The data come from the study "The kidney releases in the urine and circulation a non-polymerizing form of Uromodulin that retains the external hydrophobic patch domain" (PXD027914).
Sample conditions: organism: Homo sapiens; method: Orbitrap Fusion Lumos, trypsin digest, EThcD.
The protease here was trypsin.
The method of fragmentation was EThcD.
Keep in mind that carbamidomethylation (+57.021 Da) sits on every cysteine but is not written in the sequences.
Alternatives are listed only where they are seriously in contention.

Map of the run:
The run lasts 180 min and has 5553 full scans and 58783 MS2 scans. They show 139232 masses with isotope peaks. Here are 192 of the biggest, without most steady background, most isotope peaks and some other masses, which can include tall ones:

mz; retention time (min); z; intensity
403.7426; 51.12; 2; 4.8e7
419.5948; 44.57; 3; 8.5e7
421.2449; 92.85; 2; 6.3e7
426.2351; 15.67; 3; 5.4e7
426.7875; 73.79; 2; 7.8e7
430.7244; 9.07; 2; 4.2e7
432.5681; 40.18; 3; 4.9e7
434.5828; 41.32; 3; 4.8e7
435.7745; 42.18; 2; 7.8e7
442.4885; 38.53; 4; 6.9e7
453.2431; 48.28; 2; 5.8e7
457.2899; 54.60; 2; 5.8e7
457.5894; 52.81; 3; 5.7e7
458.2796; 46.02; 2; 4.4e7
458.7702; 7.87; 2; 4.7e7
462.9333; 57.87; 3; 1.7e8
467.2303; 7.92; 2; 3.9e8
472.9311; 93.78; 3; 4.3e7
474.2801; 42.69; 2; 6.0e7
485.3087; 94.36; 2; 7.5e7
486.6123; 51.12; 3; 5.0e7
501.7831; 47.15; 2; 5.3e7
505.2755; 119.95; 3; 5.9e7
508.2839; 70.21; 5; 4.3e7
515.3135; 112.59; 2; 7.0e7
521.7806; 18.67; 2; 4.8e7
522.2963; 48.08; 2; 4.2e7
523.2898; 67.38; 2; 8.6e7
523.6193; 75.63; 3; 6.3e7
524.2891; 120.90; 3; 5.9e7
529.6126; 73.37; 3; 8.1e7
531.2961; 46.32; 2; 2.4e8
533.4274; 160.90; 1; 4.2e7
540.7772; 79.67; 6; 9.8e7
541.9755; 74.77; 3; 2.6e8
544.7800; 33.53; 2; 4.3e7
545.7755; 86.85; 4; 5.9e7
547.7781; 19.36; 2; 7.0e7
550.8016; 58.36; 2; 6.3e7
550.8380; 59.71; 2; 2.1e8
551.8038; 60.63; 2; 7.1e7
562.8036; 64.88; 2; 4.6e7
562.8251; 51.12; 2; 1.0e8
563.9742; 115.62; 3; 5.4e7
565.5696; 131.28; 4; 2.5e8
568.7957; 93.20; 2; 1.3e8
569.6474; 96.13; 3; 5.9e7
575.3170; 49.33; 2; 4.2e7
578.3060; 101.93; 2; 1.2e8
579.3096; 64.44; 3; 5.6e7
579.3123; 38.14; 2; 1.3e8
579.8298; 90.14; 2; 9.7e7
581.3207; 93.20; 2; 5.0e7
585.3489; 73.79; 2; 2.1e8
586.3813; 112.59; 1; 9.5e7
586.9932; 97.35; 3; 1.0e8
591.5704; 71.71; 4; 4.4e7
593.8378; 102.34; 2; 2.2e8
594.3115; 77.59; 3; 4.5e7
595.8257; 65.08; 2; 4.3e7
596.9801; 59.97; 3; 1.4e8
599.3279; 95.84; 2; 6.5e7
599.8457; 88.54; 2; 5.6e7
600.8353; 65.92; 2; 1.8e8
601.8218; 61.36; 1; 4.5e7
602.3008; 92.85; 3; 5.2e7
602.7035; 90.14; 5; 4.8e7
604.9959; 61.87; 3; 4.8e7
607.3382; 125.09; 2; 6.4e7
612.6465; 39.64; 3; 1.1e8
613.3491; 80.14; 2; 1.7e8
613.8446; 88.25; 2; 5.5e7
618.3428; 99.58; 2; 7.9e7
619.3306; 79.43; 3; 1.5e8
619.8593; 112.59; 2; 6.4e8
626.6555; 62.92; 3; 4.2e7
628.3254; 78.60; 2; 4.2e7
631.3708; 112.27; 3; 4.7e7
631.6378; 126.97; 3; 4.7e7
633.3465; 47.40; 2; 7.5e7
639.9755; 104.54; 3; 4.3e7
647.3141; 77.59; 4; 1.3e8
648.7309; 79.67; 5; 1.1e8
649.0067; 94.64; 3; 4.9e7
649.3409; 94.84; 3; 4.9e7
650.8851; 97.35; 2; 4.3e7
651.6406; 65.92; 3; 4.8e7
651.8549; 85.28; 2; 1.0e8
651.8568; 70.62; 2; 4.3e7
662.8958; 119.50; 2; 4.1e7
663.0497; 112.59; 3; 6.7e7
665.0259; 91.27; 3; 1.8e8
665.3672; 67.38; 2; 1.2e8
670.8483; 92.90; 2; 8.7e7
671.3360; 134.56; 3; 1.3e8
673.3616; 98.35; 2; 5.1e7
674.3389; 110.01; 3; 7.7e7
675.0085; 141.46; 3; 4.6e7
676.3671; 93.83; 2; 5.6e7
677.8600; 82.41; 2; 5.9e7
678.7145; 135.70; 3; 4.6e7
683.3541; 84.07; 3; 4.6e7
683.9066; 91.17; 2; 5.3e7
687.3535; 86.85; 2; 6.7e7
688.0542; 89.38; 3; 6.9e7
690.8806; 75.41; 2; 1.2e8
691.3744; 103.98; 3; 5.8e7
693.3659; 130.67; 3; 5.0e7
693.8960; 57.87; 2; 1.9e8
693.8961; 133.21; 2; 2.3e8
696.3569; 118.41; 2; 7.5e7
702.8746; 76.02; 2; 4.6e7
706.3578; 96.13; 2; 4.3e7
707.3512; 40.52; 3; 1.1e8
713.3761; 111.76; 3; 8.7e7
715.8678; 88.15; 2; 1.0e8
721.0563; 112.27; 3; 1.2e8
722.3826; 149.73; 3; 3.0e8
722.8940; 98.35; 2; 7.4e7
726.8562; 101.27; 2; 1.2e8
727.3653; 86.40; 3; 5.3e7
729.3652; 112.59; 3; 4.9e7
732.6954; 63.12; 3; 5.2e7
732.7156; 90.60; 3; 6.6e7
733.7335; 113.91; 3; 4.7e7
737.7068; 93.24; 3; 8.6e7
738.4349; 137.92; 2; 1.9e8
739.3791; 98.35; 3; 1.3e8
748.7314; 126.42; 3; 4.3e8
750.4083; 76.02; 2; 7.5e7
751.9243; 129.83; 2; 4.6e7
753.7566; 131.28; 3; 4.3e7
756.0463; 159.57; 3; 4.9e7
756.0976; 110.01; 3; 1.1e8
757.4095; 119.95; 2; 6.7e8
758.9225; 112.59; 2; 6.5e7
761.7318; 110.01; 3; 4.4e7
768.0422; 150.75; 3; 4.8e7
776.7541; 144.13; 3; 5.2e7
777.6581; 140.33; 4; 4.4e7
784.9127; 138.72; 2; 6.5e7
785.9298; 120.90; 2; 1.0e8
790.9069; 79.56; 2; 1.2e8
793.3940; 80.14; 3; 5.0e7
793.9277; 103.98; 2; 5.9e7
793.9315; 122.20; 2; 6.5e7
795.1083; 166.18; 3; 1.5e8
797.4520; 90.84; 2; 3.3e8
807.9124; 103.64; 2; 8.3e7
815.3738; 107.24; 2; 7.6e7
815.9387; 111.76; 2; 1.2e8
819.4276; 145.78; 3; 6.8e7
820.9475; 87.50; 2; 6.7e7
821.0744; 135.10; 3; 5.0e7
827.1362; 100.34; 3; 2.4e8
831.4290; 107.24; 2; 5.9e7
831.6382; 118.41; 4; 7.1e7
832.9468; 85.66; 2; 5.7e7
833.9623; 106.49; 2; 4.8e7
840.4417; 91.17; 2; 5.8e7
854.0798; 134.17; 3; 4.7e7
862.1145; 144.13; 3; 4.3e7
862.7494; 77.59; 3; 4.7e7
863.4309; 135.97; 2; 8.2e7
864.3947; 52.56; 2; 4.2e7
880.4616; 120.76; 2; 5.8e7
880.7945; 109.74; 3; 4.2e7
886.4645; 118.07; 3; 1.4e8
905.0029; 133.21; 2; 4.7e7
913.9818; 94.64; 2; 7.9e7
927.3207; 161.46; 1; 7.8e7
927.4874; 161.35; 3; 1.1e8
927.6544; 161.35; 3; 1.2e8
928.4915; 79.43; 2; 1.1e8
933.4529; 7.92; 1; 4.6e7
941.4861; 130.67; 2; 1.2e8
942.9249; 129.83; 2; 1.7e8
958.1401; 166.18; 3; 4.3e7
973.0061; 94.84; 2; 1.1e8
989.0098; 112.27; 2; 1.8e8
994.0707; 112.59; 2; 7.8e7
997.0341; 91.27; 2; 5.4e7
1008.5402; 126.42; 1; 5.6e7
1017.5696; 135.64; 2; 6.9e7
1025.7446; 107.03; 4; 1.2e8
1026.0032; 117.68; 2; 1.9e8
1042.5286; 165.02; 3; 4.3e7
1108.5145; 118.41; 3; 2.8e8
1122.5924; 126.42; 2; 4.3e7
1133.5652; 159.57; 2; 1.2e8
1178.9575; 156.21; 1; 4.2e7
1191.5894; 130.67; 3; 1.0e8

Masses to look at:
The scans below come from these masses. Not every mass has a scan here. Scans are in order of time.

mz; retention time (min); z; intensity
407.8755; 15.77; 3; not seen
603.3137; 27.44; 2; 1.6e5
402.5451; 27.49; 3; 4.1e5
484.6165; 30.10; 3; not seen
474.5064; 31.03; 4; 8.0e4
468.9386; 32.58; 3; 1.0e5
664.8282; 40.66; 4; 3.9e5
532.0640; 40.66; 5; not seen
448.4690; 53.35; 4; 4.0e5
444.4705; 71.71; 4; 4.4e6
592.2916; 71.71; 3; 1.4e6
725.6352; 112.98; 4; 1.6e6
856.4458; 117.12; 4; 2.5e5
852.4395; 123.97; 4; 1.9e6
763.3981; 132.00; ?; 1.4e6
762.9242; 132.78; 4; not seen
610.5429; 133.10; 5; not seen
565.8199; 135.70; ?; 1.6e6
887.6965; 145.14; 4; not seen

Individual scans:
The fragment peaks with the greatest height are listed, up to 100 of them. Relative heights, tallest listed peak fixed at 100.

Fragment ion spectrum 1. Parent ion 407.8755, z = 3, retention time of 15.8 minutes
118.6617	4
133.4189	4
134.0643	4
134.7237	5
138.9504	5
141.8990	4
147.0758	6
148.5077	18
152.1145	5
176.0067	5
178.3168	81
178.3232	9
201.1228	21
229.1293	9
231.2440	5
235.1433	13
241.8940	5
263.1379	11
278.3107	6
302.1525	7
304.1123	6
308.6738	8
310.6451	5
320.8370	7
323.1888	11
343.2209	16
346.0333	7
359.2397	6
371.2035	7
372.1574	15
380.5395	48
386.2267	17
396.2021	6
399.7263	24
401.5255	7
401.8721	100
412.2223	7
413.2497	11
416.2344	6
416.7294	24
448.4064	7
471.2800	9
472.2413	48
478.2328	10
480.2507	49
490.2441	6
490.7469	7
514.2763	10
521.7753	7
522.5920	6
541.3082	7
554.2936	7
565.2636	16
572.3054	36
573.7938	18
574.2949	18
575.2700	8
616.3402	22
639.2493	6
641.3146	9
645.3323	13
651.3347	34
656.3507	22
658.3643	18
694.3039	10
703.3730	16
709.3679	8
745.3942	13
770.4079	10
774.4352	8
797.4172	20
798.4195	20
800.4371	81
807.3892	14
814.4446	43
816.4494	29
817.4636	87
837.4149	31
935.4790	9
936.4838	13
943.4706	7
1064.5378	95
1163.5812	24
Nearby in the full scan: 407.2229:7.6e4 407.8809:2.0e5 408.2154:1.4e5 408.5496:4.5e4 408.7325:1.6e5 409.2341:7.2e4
Matched peaks: y7 2+ = 416.7294 | y8 2+ = 490.2441 | z3 = 416.2344 | z5 = 658.3643 | z6 = 745.3942 | c1 = 147.0758 | c4 = 478.2328 | c5 = 565.2636 | c6 = 694.3039 | c7 = 807.3892 | c8 = 935.4790 | c9 = 1064.5378 | y7-H2O = 814.4446 | b3-H2O = 372.1574 | p-H2O 3+ = 401.8721 | y8 2+ M+1 = 490.7469
Top hit: ELM[Oxidation]ASEIKER
Est. probability: 0.99
Other contenders: none

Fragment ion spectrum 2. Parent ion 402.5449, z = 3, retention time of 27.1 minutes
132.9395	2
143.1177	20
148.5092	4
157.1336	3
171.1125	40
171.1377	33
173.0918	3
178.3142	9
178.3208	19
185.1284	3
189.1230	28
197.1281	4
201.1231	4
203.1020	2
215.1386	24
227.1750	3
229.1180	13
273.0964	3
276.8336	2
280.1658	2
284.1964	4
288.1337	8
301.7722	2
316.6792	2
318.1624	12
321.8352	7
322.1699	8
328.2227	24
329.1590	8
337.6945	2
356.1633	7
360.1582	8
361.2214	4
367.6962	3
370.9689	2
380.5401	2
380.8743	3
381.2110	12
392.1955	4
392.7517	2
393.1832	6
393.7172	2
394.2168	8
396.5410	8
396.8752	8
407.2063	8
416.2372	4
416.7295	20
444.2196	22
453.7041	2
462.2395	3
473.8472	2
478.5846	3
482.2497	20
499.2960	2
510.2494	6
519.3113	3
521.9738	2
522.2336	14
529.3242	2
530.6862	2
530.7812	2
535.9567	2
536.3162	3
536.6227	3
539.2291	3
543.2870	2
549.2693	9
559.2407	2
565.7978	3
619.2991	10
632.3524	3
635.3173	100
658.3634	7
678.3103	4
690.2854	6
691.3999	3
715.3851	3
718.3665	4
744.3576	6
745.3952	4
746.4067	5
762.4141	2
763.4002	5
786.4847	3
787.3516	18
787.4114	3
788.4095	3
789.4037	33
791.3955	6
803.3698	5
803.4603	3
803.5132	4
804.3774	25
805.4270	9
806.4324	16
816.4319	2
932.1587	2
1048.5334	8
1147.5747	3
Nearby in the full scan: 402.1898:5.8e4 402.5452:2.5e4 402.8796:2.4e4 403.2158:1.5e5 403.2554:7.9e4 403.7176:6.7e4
Compared with scan 1, the neutral mass is about 15.99 Da lighter. Recurring here: that scan's y7 2+, z3, z5 and z6. Shifted by that mass: that scan's c4 to 462.2395, c5 to 549.2693, c6 to 678.3103, c7 to 791.3955, c9 to 1048.5334.
Matched peaks: y5 2+ = 337.6945 | y6 2+ = 381.2110 | y7 2+ = 416.7295 | y8 2+ = 482.2497 | y8 3+ = 321.8352 | z3 = 416.2372 | z4 = 529.3242 | z5 = 658.3634 | z6 = 745.3952 | z7 = 816.4319 | z9 2+ = 530.7812 | c4 = 462.2395 | c5 = 549.2693 | c6 = 678.3103 | c7 = 791.3955 | c9 = 1048.5334 | z6+H = 746.4067 | b3-H2O = 356.1633 | a2 = 215.1386 | p-H2O 3+ = 396.5410 | y8 3+ M+1 = 322.1699 | p-H2O 3+ M+1 = 396.8752
Top hit: ELMASEIKER
Est. probability: 0.99
Other contenders: none

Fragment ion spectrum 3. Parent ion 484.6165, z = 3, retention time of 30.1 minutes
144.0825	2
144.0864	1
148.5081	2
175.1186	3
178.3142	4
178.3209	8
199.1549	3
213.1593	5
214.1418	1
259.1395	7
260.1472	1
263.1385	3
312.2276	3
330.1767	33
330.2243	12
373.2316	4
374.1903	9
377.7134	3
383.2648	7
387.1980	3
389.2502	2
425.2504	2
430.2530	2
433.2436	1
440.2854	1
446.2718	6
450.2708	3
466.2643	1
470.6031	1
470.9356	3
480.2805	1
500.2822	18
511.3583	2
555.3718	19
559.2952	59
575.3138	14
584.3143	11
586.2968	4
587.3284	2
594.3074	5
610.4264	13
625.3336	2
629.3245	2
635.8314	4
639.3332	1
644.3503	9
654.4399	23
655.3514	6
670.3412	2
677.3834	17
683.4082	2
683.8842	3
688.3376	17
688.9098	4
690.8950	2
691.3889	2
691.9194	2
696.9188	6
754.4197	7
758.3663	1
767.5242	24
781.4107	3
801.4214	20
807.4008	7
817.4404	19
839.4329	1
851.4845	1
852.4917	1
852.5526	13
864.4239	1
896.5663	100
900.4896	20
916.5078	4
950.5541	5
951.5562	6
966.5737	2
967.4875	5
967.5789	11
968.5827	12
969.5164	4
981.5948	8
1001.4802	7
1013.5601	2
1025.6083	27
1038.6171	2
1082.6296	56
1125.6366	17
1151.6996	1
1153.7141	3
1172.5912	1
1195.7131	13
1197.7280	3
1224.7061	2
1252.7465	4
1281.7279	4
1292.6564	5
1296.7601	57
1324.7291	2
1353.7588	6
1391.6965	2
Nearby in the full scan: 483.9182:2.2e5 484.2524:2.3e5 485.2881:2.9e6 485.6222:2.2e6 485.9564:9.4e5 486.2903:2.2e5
Matched peaks: none made
Top hit: none found
Several fragments fit a peptide of similar m/z: VLVAPPQSR/2 at m/z 483.79, with y1 = 175.1186 | b2 = 213.1593 | b3 = 312.2276 | b4 = 383.2648 | y5 = 584.3143 | y6 = 655.3514 | y7 = 754.4197

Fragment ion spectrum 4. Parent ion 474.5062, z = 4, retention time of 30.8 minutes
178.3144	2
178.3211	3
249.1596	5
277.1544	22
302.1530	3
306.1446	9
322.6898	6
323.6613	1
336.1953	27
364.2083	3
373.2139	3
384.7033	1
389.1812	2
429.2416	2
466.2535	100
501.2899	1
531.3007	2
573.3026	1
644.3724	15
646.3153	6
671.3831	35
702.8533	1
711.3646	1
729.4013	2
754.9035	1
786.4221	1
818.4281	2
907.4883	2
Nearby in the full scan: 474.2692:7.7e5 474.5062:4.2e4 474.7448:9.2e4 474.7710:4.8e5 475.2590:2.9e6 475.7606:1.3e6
Matched peaks: z13 2+ = 754.9035
Top hit: IAEGNPQHKPGLYIETK
Est. probability: 0.60
Other contenders: none of these (confidence 0.40)

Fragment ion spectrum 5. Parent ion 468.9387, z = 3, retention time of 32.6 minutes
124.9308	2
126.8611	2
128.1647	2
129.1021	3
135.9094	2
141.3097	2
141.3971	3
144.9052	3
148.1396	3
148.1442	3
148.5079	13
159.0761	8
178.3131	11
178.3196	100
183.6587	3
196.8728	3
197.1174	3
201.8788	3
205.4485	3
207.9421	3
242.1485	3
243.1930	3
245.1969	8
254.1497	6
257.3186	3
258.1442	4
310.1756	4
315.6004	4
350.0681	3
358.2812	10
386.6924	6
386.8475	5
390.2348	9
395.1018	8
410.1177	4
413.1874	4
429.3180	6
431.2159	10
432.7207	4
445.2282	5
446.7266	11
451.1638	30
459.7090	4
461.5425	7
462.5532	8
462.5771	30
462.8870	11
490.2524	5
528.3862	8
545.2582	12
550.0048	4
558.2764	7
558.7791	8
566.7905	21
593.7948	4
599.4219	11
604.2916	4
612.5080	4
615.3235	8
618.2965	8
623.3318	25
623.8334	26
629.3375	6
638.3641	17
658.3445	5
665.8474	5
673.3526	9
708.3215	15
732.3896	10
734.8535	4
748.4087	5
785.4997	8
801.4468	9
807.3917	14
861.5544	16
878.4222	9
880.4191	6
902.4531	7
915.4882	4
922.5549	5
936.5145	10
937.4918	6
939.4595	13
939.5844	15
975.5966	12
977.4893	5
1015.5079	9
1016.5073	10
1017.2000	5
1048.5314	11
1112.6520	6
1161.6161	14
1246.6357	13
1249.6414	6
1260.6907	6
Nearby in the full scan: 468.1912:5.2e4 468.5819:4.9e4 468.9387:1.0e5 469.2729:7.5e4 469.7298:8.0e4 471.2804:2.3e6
Matched peaks: y2 = 310.1756 | z3 = 431.2159 | z4 = 545.2582 | z5 = 708.3215 | z6 = 807.3917 | z7 = 878.4222 | z8 = 977.4893 | z9 = 1048.5314 | z10 = 1161.6161 | z11 = 1260.6907 | c2 = 245.1969 | c3 = 358.2812 | c4 = 429.3180 | c5 = 528.3862 | c6 = 599.4219 | c8 = 861.5544 | c9 = 975.5966 | c10 = 1112.6520 | c11 2+ = 638.3641 | y1-H2O = 129.1021 | internal AVA = 242.1485
Top hit: KVLAVAVYNHYK
Est. probability: 0.99
Other contenders: none

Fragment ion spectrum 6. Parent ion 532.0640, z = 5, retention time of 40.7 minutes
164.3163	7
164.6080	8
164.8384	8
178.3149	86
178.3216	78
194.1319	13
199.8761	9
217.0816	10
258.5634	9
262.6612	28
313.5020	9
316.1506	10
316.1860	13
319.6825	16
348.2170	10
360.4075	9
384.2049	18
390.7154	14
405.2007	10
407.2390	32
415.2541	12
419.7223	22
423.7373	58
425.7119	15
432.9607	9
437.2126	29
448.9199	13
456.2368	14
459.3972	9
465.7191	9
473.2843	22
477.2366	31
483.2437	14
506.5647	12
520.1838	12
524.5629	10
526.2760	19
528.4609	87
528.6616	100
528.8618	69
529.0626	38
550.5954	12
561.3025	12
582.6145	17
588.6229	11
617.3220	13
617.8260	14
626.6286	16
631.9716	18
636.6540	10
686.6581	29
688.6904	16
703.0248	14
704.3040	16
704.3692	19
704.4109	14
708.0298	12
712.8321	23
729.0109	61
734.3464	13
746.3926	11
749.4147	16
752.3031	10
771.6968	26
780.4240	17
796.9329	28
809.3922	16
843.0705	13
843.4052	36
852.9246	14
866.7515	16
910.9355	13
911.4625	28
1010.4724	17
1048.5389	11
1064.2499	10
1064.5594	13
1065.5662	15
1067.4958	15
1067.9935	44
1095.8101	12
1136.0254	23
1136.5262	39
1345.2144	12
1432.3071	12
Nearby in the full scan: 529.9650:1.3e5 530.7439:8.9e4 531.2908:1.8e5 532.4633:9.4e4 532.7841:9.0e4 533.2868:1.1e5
Matched peaks: y6 = 780.4240 | y6 2+ = 390.7154 | y7 = 911.4625 | y7 2+ = 456.2368 | y9 2+ = 561.3025 | y12 2+ = 704.3692 | z4 = 473.2843 | z10 2+ = 617.3220 | z15 2+ = 852.9246 | z18 2+ = 1010.4724 | z19 2+ = 1067.4958 | z20 2+ = 1136.0254 | b16 3+ = 582.6145 | c3 2+ = 194.1319 | c4 2+ = 262.6612 | c5 2+ = 319.6825 | c6 2+ = 384.2049 | c7 2+ = 419.7223 | c8 2+ = 477.2366 | c13 2+ = 712.8321 | c15 3+ = 550.5954 | c17 3+ = 631.9716 | c19 3+ = 729.0109 | c20 3+ = 771.6968 | c21 3+ = 809.3922 | c22 3+ = 843.0705 | p-H2O 5+ = 528.4609 | p-NH3 5+ = 528.6616 | p-NH3 5+ M+1 = 528.8618 | p-NH3 5+ M+2 = 529.0626 | z10 2+ M+1 = 617.8260 | c22 3+ M+1 = 843.4052 | z20 2+ M+1 = 1136.5262
Top hit: RRGHNEADEPSGTQPLMYQQITK
Est. probability: 0.50
Other contenders: RRGHNEADEPSGTQPIMYQQITK (confidence 0.50)
The I/L forms fit the peaks equally well.

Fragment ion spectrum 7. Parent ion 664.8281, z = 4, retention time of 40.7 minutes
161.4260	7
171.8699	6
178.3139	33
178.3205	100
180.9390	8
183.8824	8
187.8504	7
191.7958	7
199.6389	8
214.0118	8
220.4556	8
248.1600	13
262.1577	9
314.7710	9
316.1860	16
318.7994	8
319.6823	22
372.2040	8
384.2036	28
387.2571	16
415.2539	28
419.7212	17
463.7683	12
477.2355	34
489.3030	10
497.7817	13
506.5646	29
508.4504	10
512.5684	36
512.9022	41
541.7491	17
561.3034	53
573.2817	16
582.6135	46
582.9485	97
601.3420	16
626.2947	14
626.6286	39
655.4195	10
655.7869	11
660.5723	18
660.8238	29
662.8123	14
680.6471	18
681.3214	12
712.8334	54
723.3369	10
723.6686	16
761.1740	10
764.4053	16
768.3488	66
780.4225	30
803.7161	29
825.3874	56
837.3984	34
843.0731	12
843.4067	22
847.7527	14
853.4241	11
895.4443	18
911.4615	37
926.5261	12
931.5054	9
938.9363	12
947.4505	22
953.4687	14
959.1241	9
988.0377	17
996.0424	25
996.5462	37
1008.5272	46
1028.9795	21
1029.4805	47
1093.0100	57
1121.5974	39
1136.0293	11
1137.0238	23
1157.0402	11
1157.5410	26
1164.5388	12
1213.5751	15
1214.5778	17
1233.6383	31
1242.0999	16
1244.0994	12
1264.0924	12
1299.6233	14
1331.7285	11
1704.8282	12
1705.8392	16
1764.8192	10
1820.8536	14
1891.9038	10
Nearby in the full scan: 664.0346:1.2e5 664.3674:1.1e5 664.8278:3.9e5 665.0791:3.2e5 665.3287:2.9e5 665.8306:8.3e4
Matched peaks: y2 = 248.1600 | y4 = 489.3030 | y6 = 780.4225 | y7 = 911.4615 | y9 = 1121.5974 | y9 2+ = 561.3034 | z5 = 601.3420 | z6 = 764.4053 | z7 = 895.4443 | z8 = 1008.5272 | z10 = 1233.6383 | z15 = 1704.8282 | z20 2+ = 1136.0293 | z21 2+ = 1164.5388 | b14 2+ = 768.3488 | b14 3+ = 512.5684 | b16 3+ = 582.6135 | b17 2+ = 938.9363 | b17 3+ = 626.2947 | b18 3+ = 680.6471 | b19 3+ = 723.3369 | b21 3+ = 803.7161 | b22 3+ = 837.3984 | c3 = 387.2571 | c5 2+ = 319.6823 | c6 2+ = 384.2036 | c7 2+ = 419.7212 | c8 = 953.4687 | c8 2+ = 477.2355 | c13 2+ = 712.8334 | c15 2+ = 825.3874 | c17 2+ = 947.4505 | c18 2+ = 1028.9795 | c19 2+ = 1093.0100 | c20 2+ = 1157.0402 | c21 2+ = 1213.5751 | c22 3+ = 843.0731 | z15+H = 1705.8392 | z17+H = 1891.9038 | p-NH3 4+ = 660.5723 | b14 3+ M+1 = 512.9022 | p-NH3 4+ M+1 = 660.8238 | b19 3+ M+1 = 723.6686 | c22 3+ M+1 = 843.4067 | c18 2+ M+1 = 1029.4805 | c20 2+ M+1 = 1157.5410
Top hit: RRGHNEADEPSGTQPLMYQQITK
Est. probability: 0.50
Other contenders: RRGHNEADEPSGTQPIMYQQITK (confidence 0.50)
The I/L forms fit the peaks equally well.

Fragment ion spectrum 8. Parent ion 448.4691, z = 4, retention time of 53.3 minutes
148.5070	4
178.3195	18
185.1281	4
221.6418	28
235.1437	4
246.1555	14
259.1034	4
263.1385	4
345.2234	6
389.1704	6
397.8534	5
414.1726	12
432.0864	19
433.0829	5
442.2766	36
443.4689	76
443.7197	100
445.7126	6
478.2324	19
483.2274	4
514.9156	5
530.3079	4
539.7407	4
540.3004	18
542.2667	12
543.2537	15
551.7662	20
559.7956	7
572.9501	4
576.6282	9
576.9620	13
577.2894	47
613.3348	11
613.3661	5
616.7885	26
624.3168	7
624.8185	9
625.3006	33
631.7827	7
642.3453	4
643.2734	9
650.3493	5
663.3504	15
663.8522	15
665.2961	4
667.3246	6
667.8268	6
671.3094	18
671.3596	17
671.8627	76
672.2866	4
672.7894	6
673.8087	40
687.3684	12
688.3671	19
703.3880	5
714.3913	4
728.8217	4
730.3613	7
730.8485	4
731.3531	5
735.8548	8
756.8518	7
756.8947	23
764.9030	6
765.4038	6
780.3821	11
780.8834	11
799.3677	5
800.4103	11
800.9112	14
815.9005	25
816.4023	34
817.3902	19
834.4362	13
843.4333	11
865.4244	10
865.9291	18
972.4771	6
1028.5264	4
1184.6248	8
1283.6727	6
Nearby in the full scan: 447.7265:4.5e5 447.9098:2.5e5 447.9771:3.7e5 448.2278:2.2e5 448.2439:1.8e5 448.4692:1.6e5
Matched peaks: y7 2+ = 483.2274 | y9 3+ = 397.8534 | z8 2+ = 539.7407 | z10 2+ = 631.7827 | z12 2+ = 756.8518 | b2 = 263.1385 | b8 2+ = 478.2324 | c4 = 530.3079 | c6 = 714.3913 | c7 = 843.4333 | c8 = 972.4771 | c11 2+ = 667.3246 | c12 2+ = 735.8548 | c13 2+ = 817.3902 | a2 = 235.1437 | c11 2+ M+1 = 667.8268
Top hit: YVHLSPEELM[Oxidation]THYR
Est. probability: 0.90
Other contenders: none

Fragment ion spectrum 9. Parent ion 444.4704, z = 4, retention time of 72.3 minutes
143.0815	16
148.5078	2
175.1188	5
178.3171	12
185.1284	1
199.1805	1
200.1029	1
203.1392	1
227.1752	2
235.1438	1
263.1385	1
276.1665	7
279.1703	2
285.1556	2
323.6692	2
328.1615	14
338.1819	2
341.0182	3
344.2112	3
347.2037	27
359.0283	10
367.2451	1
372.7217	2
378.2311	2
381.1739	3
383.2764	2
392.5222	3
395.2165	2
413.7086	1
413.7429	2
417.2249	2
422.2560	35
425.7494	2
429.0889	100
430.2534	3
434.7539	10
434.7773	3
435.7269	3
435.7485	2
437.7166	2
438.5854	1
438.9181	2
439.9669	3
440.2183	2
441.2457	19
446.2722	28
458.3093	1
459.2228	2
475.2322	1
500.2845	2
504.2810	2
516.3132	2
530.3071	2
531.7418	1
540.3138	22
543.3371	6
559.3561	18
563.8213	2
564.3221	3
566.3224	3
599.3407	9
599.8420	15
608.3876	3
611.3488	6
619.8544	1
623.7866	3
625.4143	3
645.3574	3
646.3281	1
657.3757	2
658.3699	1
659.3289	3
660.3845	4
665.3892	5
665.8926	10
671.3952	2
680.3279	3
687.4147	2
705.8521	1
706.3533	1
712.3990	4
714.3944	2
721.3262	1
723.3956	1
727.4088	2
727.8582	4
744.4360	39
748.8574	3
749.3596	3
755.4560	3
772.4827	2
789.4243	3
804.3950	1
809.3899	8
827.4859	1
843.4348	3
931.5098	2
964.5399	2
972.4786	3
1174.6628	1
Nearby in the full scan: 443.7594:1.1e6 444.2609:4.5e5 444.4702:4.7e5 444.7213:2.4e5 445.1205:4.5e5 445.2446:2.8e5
Compared with scan 8, the neutral mass is about 15.99 Da lighter. Shared peaks include that scan's b2, c4, c6, c7 and c8. Moved by the same mass, divided by the ion's charge: scan 8's c11 2+ to 659.3289, c12 2+ to 727.8582, c13 2+ to 809.3899, y9 3+ to 392.5222, z8 2+ to 531.7418.
Matched peaks: y1 = 175.1188 | y2 = 338.1819 | y9 3+ = 392.5222 | z3 = 459.2228 | z6 = 804.3950 | z8 2+ = 531.7418 | z10 2+ = 623.7866 | z11 2+ = 680.3279 | z12 2+ = 748.8574 | b2 = 263.1385 | b7 2+ = 413.7086 | c3 = 417.2249 | c4 = 530.3071 | c6 = 714.3944 | c7 = 843.4348 | c8 = 972.4786 | c11 2+ = 659.3289 | c12 2+ = 727.8582 | c13 2+ = 809.3899 | a2 = 235.1438 | p-H2O 4+ = 439.9669 | p-NH3 4+ = 440.2183 | z12 2+ M+1 = 749.3596
Top hit: YVHLSPEELMTHYR
Est. probability: 0.90
Other contenders: none

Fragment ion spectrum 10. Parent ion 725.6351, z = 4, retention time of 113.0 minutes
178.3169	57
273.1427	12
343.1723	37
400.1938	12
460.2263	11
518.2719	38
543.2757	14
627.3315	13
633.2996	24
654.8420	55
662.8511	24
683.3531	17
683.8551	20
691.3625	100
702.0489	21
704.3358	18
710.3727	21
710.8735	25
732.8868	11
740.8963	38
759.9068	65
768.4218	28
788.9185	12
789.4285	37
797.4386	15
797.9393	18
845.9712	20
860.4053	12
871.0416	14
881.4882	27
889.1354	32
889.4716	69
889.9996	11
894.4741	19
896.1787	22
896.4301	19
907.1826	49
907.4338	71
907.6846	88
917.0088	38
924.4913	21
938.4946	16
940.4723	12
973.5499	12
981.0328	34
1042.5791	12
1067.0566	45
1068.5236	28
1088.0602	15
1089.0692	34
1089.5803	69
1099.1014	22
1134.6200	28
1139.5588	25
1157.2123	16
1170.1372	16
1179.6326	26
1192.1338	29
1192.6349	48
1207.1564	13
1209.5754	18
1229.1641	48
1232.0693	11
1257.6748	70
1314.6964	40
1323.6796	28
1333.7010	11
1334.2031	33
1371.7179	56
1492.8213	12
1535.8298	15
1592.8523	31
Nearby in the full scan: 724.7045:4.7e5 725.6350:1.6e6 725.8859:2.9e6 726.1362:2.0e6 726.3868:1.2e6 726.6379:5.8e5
Matched peaks: y4 = 460.2263 | y12 2+ = 627.3315 | y13 2+ = 662.8511 | y14 2+ = 691.3625 | y15 2+ = 740.8963 | y16 2+ = 797.4386 | y27 3+ = 894.4741 | z2 = 273.1427 | z5 = 543.2757 | z7 = 768.4218 | z9 = 940.4723 | z13 2+ = 654.8420 | z14 2+ = 683.3531 | z15 2+ = 732.8868 | z16 2+ = 789.4285 | z17 2+ = 845.9712 | z18 2+ = 881.4882 | z19 2+ = 917.0088 | z20 2+ = 973.5499 | z22 2+ = 1099.1014 | z23 2+ = 1134.6200 | z24 2+ = 1192.1338 | z27 3+ = 889.1354 | b14 2+ = 710.3727 | b15 2+ = 759.9068 | c5 = 518.2719 | c6 = 633.2996 | c7 = 704.3358 | c10 = 1068.5236 | c11 = 1139.5588 | c13 = 1323.6796 | c15 = 1535.8298 | c16 = 1592.8523 | c19 2+ = 924.4913 | c20 2+ = 981.0328 | c22 2+ = 1067.0566 | c24 2+ = 1179.6326 | c25 2+ = 1229.1641 | c26 2+ = 1257.6748 | c27 2+ = 1314.6964 | c28 2+ = 1371.7179 | y16-NH3 2+ = 788.9185 | z14 2+ M+1 = 683.8551 | b14 2+ M+1 = 710.8735 | y16 2+ M+1 = 797.9393 | z27 3+ M+1 = 889.4716 | z24 2+ M+1 = 1192.6349
Top hit: FAGPQDANHLAAILVGAPSLDGKPVGNNR
Est. probability: 0.99
Other contenders: none

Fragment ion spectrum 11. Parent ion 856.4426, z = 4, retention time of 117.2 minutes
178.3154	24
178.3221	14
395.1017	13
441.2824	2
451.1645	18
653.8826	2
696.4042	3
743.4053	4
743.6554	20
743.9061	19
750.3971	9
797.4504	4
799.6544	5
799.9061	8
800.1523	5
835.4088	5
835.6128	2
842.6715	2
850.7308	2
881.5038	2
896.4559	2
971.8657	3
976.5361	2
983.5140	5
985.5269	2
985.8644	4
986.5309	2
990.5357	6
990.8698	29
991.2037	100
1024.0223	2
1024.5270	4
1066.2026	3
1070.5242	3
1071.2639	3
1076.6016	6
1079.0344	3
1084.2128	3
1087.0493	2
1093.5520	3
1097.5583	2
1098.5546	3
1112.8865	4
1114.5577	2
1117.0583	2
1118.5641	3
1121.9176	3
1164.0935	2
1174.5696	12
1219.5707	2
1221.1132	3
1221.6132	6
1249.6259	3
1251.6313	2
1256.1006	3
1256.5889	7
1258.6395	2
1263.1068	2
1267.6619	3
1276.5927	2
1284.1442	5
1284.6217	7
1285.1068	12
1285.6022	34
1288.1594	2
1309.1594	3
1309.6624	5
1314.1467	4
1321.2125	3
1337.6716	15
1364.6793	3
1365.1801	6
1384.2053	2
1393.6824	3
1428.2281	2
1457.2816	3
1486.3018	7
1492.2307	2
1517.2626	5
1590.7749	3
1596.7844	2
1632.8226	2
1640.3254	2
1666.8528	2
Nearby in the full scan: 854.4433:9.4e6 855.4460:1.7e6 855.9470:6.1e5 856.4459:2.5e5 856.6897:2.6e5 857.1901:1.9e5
Matched peaks: y19 2+ = 1087.0493 | y30 4+ = 799.6544 | z6 = 750.3971 | z9 = 1076.6016 | z16 2+ = 896.4559 | z19 2+ = 1079.0344 | z20 2+ = 1114.5577 | z21 2+ = 1164.0935 | z22 2+ = 1221.1132 | z23 2+ = 1249.6259 | z24 2+ = 1314.1467 | z25 2+ = 1364.6793 | z28 2+ = 1492.2307 | z31 3+ = 1093.5520 | c5 = 441.2824 | c8 = 696.4042 | c9 = 797.4504 | c11 = 983.5140 | c12 = 1097.5583 | c14 = 1267.6619 | c17 = 1632.8226 | c21 2+ = 1024.0223 | c23 2+ = 1117.0583 | c24 2+ = 1174.5696 | c25 3+ = 835.4088 | c26 2+ = 1309.1594 | c27 2+ = 1337.6716 | c30 2+ = 1517.2626 | c31 2+ = 1590.7749 | c32 3+ = 1098.5546 | y30 4+ M+1 = 799.9061 | y30 4+ M+2 = 800.1523 | c21 2+ M+1 = 1024.5270 | z22 2+ M+1 = 1221.6132 | c26 2+ M+1 = 1309.6624 | z25 2+ M+1 = 1365.1801
Top hit: AGVPVTPGTEGNVADIHEALTEGDRIGYPVM[Oxidation]LK
Est. probability: 0.90
Other contenders: none

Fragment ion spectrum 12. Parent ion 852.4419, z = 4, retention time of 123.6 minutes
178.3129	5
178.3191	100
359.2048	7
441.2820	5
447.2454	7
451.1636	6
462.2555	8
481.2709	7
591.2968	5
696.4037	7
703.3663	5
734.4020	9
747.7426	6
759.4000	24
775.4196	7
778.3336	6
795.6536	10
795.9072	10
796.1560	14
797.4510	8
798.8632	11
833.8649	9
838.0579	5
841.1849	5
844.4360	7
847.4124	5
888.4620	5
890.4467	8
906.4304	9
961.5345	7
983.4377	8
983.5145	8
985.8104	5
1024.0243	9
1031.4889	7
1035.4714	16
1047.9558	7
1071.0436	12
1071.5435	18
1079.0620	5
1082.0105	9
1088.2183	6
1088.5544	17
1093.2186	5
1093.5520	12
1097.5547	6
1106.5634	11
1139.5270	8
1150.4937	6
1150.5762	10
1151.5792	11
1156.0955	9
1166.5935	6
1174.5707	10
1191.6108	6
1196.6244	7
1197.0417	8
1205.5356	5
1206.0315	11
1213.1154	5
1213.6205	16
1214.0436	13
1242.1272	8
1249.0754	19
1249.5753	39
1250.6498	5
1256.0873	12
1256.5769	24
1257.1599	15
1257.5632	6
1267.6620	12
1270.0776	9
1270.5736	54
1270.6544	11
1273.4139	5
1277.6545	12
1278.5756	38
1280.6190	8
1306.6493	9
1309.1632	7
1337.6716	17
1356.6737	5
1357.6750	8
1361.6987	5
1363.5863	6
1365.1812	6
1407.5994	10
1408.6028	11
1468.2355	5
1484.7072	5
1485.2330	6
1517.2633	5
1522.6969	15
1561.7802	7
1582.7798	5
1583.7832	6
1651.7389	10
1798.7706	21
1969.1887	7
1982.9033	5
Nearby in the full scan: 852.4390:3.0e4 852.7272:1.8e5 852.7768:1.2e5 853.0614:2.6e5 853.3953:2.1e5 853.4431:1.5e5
Compared with scan 11, the neutral mass is about 16.00 Da lighter. Recurring here: that scan's c11, c12, c14, c21 2+, c24 2+, c26 2+, c27 2+ and c30 2+. Shifted by that mass, divided by the ion's charge: that scan's c31 2+ to 1582.7798, c32 3+ to 1093.2186, y19 2+ to 1079.0620, y30 4+ to 795.6536, z6 to 734.4020.
Matched peaks: y19 2+ = 1079.0620 | y30 4+ = 795.6536 | y31 3+ = 1093.5520 | z6 = 734.4020 | z12 = 1361.6987 | z16 2+ = 888.4620 | z19 2+ = 1071.0436 | z20 2+ = 1106.5634 | z21 2+ = 1156.0955 | z22 2+ = 1213.1154 | z25 2+ = 1356.6737 | z31 3+ = 1088.2183 | c5 = 441.2820 | c8 = 696.4037 | c9 = 797.4510 | c11 = 983.5145 | c12 = 1097.5547 | c13 = 1196.6244 | c14 = 1267.6620 | c21 2+ = 1024.0243 | c22 2+ = 1088.5544 | c24 2+ = 1174.5707 | c26 2+ = 1309.1632 | c27 2+ = 1337.6716 | c30 2+ = 1517.2633 | c31 2+ = 1582.7798 | c32 3+ = 1093.2186 | y30 4+ M+1 = 795.9072 | y30 4+ M+2 = 796.1560 | z19 2+ M+1 = 1071.5435
Top hit: AGVPVTPGTEGNVADIHEALTEGDRIGYPVMLK
Est. probability: 0.99
Other contenders: none

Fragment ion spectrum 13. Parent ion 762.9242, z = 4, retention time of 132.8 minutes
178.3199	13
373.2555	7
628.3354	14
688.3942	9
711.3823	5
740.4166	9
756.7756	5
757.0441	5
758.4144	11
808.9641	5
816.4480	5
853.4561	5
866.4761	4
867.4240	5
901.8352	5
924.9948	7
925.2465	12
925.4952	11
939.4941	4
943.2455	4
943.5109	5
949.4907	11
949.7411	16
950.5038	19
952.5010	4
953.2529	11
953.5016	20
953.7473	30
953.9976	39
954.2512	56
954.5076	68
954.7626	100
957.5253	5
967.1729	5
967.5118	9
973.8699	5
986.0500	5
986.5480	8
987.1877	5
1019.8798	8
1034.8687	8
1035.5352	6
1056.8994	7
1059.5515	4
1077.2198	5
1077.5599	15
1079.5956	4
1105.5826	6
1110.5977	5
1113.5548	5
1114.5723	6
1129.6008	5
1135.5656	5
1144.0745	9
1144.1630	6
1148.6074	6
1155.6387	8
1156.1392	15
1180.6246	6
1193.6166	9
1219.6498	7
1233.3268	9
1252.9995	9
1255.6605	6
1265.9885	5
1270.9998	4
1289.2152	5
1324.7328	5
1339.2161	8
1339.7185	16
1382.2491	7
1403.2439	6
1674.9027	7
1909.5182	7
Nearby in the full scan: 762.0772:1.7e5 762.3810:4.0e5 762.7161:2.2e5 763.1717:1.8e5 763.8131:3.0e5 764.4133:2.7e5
Matched peaks: z7 = 740.4166 | z10 = 1079.5956 | z13 2+ = 688.3942 | z16 2+ = 808.9641 | z17 2+ = 866.4761 | z19 2+ = 967.5118 | z26 2+ = 1339.2161 | z27 2+ = 1403.2439 | c3 = 373.2555 | c16 = 1674.9027 | c19 2+ = 986.0500 | c22 2+ = 1155.6387 | c25 2+ = 1289.2152 | c26 2+ = 1324.7328 | c27 2+ = 1382.2491 | c28 3+ = 973.8699 | p-H2O 4+ = 758.4144 | c19 2+ M+1 = 986.5480 | c22 2+ M+1 = 1156.1392 | z26 2+ M+1 = 1339.7185
Top hit: KVQLPFVMGVMADLAGKPAEPLAPVADRK
Est. probability: 0.90
Other contenders: none

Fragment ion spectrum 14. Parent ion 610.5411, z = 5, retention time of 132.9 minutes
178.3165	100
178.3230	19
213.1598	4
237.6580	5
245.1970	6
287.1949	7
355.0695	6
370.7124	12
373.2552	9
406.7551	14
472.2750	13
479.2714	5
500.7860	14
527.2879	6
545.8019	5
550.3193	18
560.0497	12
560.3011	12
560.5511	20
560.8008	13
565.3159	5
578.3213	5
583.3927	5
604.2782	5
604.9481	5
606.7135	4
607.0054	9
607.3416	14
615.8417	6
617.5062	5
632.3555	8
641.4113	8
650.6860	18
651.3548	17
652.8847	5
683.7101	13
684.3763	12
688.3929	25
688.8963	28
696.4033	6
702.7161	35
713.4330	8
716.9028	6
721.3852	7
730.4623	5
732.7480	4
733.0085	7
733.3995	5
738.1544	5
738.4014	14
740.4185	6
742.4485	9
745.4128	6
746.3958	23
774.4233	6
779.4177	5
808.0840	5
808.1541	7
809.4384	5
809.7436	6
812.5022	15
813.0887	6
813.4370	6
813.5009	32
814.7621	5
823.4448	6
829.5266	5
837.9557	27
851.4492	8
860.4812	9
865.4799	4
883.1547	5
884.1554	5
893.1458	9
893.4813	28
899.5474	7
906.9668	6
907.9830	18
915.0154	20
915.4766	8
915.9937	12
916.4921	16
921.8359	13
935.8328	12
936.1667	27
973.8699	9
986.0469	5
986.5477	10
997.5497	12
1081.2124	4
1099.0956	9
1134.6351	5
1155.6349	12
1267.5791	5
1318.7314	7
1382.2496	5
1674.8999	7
Same neutral mass as scan 13, in a different charge state and at about the same time. Recurring here: scan 13's c3, c16, c19 2+, c22 2+, c27 2+, c28 3+, z7 and z13 2+.
Matched peaks: y12 2+ = 632.3555 | y13 2+ = 696.4033 | y18 3+ = 607.0054 | y19 3+ = 650.6860 | y20 3+ = 683.7101 | y21 3+ = 702.7161 | y22 3+ = 746.3958 | y23 3+ = 779.4177 | z2 = 287.1949 | z7 = 740.4185 | z7 2+ = 370.7124 | z13 2+ = 688.3929 | z14 2+ = 716.9028 | z26 3+ = 893.1458 | z27 3+ = 935.8328 | b6 = 713.4330 | b7 = 812.5022 | b7 2+ = 406.7551 | b8 2+ = 472.2750 | b9 2+ = 500.7860 | b10 2+ = 550.3193 | b11 2+ = 615.8417 | b12 2+ = 651.3548 | b17 2+ = 893.4813 | c2 = 245.1970 | c3 = 373.2552 | c5 = 583.3927 | c6 = 730.4623 | c7 = 829.5266 | c12 = 1318.7314 | c15 2+ = 809.4384 | c16 = 1674.8999 | c16 2+ = 837.9557 | c19 2+ = 986.0469 | c21 2+ = 1099.0956 | c22 2+ = 1155.6349 | c27 2+ = 1382.2496 | c27 3+ = 921.8359 | c28 3+ = 973.8699 | y17-H2O 2+ = 865.4799 | y18 3+ M+1 = 607.3416 | z13 2+ M+1 = 688.8963 | z27 3+ M+1 = 936.1667 | c19 2+ M+1 = 986.5477
Top hit: KVQLPFVMGVMADLAGKPAEPLAPVADRK
Est. probability: 0.99
Other contenders: none

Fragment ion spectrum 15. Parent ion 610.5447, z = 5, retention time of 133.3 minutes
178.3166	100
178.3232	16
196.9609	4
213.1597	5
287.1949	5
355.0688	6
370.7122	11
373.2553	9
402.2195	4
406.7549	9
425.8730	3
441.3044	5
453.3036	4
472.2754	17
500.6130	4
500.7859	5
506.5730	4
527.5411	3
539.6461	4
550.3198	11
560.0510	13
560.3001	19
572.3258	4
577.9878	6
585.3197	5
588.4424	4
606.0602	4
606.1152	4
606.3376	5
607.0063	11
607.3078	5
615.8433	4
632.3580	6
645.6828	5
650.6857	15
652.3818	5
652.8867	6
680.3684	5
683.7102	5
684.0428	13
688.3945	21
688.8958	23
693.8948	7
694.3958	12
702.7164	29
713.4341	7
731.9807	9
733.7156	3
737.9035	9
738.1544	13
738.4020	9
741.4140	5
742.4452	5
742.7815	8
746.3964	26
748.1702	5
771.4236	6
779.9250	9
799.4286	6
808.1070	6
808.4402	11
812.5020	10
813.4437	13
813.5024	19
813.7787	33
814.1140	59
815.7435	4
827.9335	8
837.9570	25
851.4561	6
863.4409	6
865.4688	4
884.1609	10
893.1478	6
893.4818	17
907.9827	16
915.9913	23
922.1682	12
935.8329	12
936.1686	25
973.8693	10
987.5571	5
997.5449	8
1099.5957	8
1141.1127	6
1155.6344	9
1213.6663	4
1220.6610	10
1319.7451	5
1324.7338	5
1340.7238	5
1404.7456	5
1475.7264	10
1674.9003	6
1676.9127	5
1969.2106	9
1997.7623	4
The same precursor as scan 14 and at about the same time. Shared peaks include scan 14's y20 3+, y21 3+, y22 3+, z2, z7 2+, z13 2+, z26 3+ and z27 3+.
Matched peaks: y12 2+ = 632.3580 | y18 3+ = 607.0063 | y19 3+ = 650.6857 | y20 3+ = 683.7102 | y21 3+ = 702.7164 | y22 3+ = 746.3964 | z2 = 287.1949 | z3 = 402.2195 | z5 = 572.3258 | z7 2+ = 370.7122 | z13 2+ = 688.3945 | z16 3+ = 539.6461 | z17 3+ = 577.9878 | z26 3+ = 893.1478 | z27 3+ = 935.8329 | b6 = 713.4341 | b7 = 812.5020 | b7 2+ = 406.7549 | b8 2+ = 472.2754 | b9 2+ = 500.7859 | b10 2+ = 550.3198 | b11 2+ = 615.8433 | b17 2+ = 893.4818 | c3 = 373.2553 | c16 = 1674.9003 | c16 2+ = 837.9570 | c22 2+ = 1155.6344 | c26 2+ = 1324.7338 | c28 3+ = 973.8693 | z13 2+ M+1 = 688.8958 | z27 3+ M+1 = 936.1686
Top hit: KVQLPFVMGVMADLAGKPAEPLAPVADRK
Est. probability: 0.90
Other contenders: none

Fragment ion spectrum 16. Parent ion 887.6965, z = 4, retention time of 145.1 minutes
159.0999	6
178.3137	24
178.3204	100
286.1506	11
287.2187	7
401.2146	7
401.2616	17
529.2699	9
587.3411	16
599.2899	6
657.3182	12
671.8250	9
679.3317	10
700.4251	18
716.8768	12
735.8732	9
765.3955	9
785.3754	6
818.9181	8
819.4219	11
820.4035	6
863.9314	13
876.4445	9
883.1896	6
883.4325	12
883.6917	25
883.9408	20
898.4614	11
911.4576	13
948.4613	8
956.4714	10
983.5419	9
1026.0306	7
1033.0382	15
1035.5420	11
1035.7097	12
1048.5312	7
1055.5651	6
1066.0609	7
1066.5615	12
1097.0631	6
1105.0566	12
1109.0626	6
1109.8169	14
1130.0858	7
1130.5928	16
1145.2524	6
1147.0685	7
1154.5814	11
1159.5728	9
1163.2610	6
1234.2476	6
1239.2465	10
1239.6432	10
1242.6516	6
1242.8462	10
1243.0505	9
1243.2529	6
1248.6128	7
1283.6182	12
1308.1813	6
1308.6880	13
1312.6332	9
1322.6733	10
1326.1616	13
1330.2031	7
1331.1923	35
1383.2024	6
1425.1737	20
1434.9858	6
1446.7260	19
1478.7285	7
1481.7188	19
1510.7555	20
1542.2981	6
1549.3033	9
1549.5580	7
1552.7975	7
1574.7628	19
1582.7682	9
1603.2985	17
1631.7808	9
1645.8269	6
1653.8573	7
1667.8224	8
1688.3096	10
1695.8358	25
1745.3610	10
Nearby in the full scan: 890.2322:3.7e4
Matched peaks: y12 2+ = 679.3317 | y13 2+ = 735.8732 | y16 2+ = 863.9314 | y18 2+ = 956.4714 | y20 2+ = 1048.5312 | y29 2+ = 1582.7682 | z1 = 159.0999 | z6 = 657.3182 | z7 = 785.3754 | z8 = 898.4614 | z15 2+ = 820.4035 | z18 2+ = 948.4613 | z24 2+ = 1283.6182 | z27 2+ = 1425.1737 | z28 2+ = 1481.7188 | z30 2+ = 1631.7808 | z31 2+ = 1688.3096 | b14 2+ = 818.9181 | b16 2+ = 911.4576 | c2 = 287.2187 | c3 = 401.2616 | c4 = 587.3411 | c5 = 700.4251 | c8 = 983.5419 | c14 = 1653.8573 | c24 2+ = 1326.1616 | c26 2+ = 1446.7260 | c27 2+ = 1510.7555 | c29 2+ = 1603.2985 | c31 2+ = 1695.8358 | z9+H = 1055.5651 | p-H2O 4+ = 883.1896 | p-NH3 4+ = 883.4325 | b14 2+ M+1 = 819.4219
Top hit: RLNWLEPGDIEEALNAANAIGDDRLQQQGQGR
Est. probability: 0.99
Other contenders: none

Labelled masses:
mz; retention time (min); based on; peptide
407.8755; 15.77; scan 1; ELM[Oxidation]ASEIKER
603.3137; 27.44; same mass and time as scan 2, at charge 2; ELMASEIKER
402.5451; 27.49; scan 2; ELMASEIKER
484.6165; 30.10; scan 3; unassigned
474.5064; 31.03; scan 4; IAEGNPQHKPGLYIETK (uncertain)
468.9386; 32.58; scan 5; KVLAVAVYNHYK
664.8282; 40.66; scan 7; RRGHNEADEPSGTQPLMYQQITK (I or L uncertain)
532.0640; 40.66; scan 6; RRGHNEADEPSGTQPLMYQQITK (I or L uncertain)
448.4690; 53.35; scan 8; YVHLSPEELM[Oxidation]THYR
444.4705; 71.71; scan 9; YVHLSPEELMTHYR
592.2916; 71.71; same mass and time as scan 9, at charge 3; YVHLSPEELMTHYR
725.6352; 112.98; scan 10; FAGPQDANHLAAILVGAPSLDGKPVGNNR
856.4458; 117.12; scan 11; AGVPVTPGTEGNVADIHEALTEGDRIGYPVM[Oxidation]LK
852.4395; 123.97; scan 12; AGVPVTPGTEGNVADIHEALTEGDRIGYPVMLK
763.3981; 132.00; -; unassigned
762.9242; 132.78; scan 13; KVQLPFVMGVMADLAGKPAEPLAPVADRK
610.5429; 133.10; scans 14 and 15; KVQLPFVMGVMADLAGKPAEPLAPVADRK
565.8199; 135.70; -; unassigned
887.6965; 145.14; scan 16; RLNWLEPGDIEEALNAANAIGDDRLQQQGQGR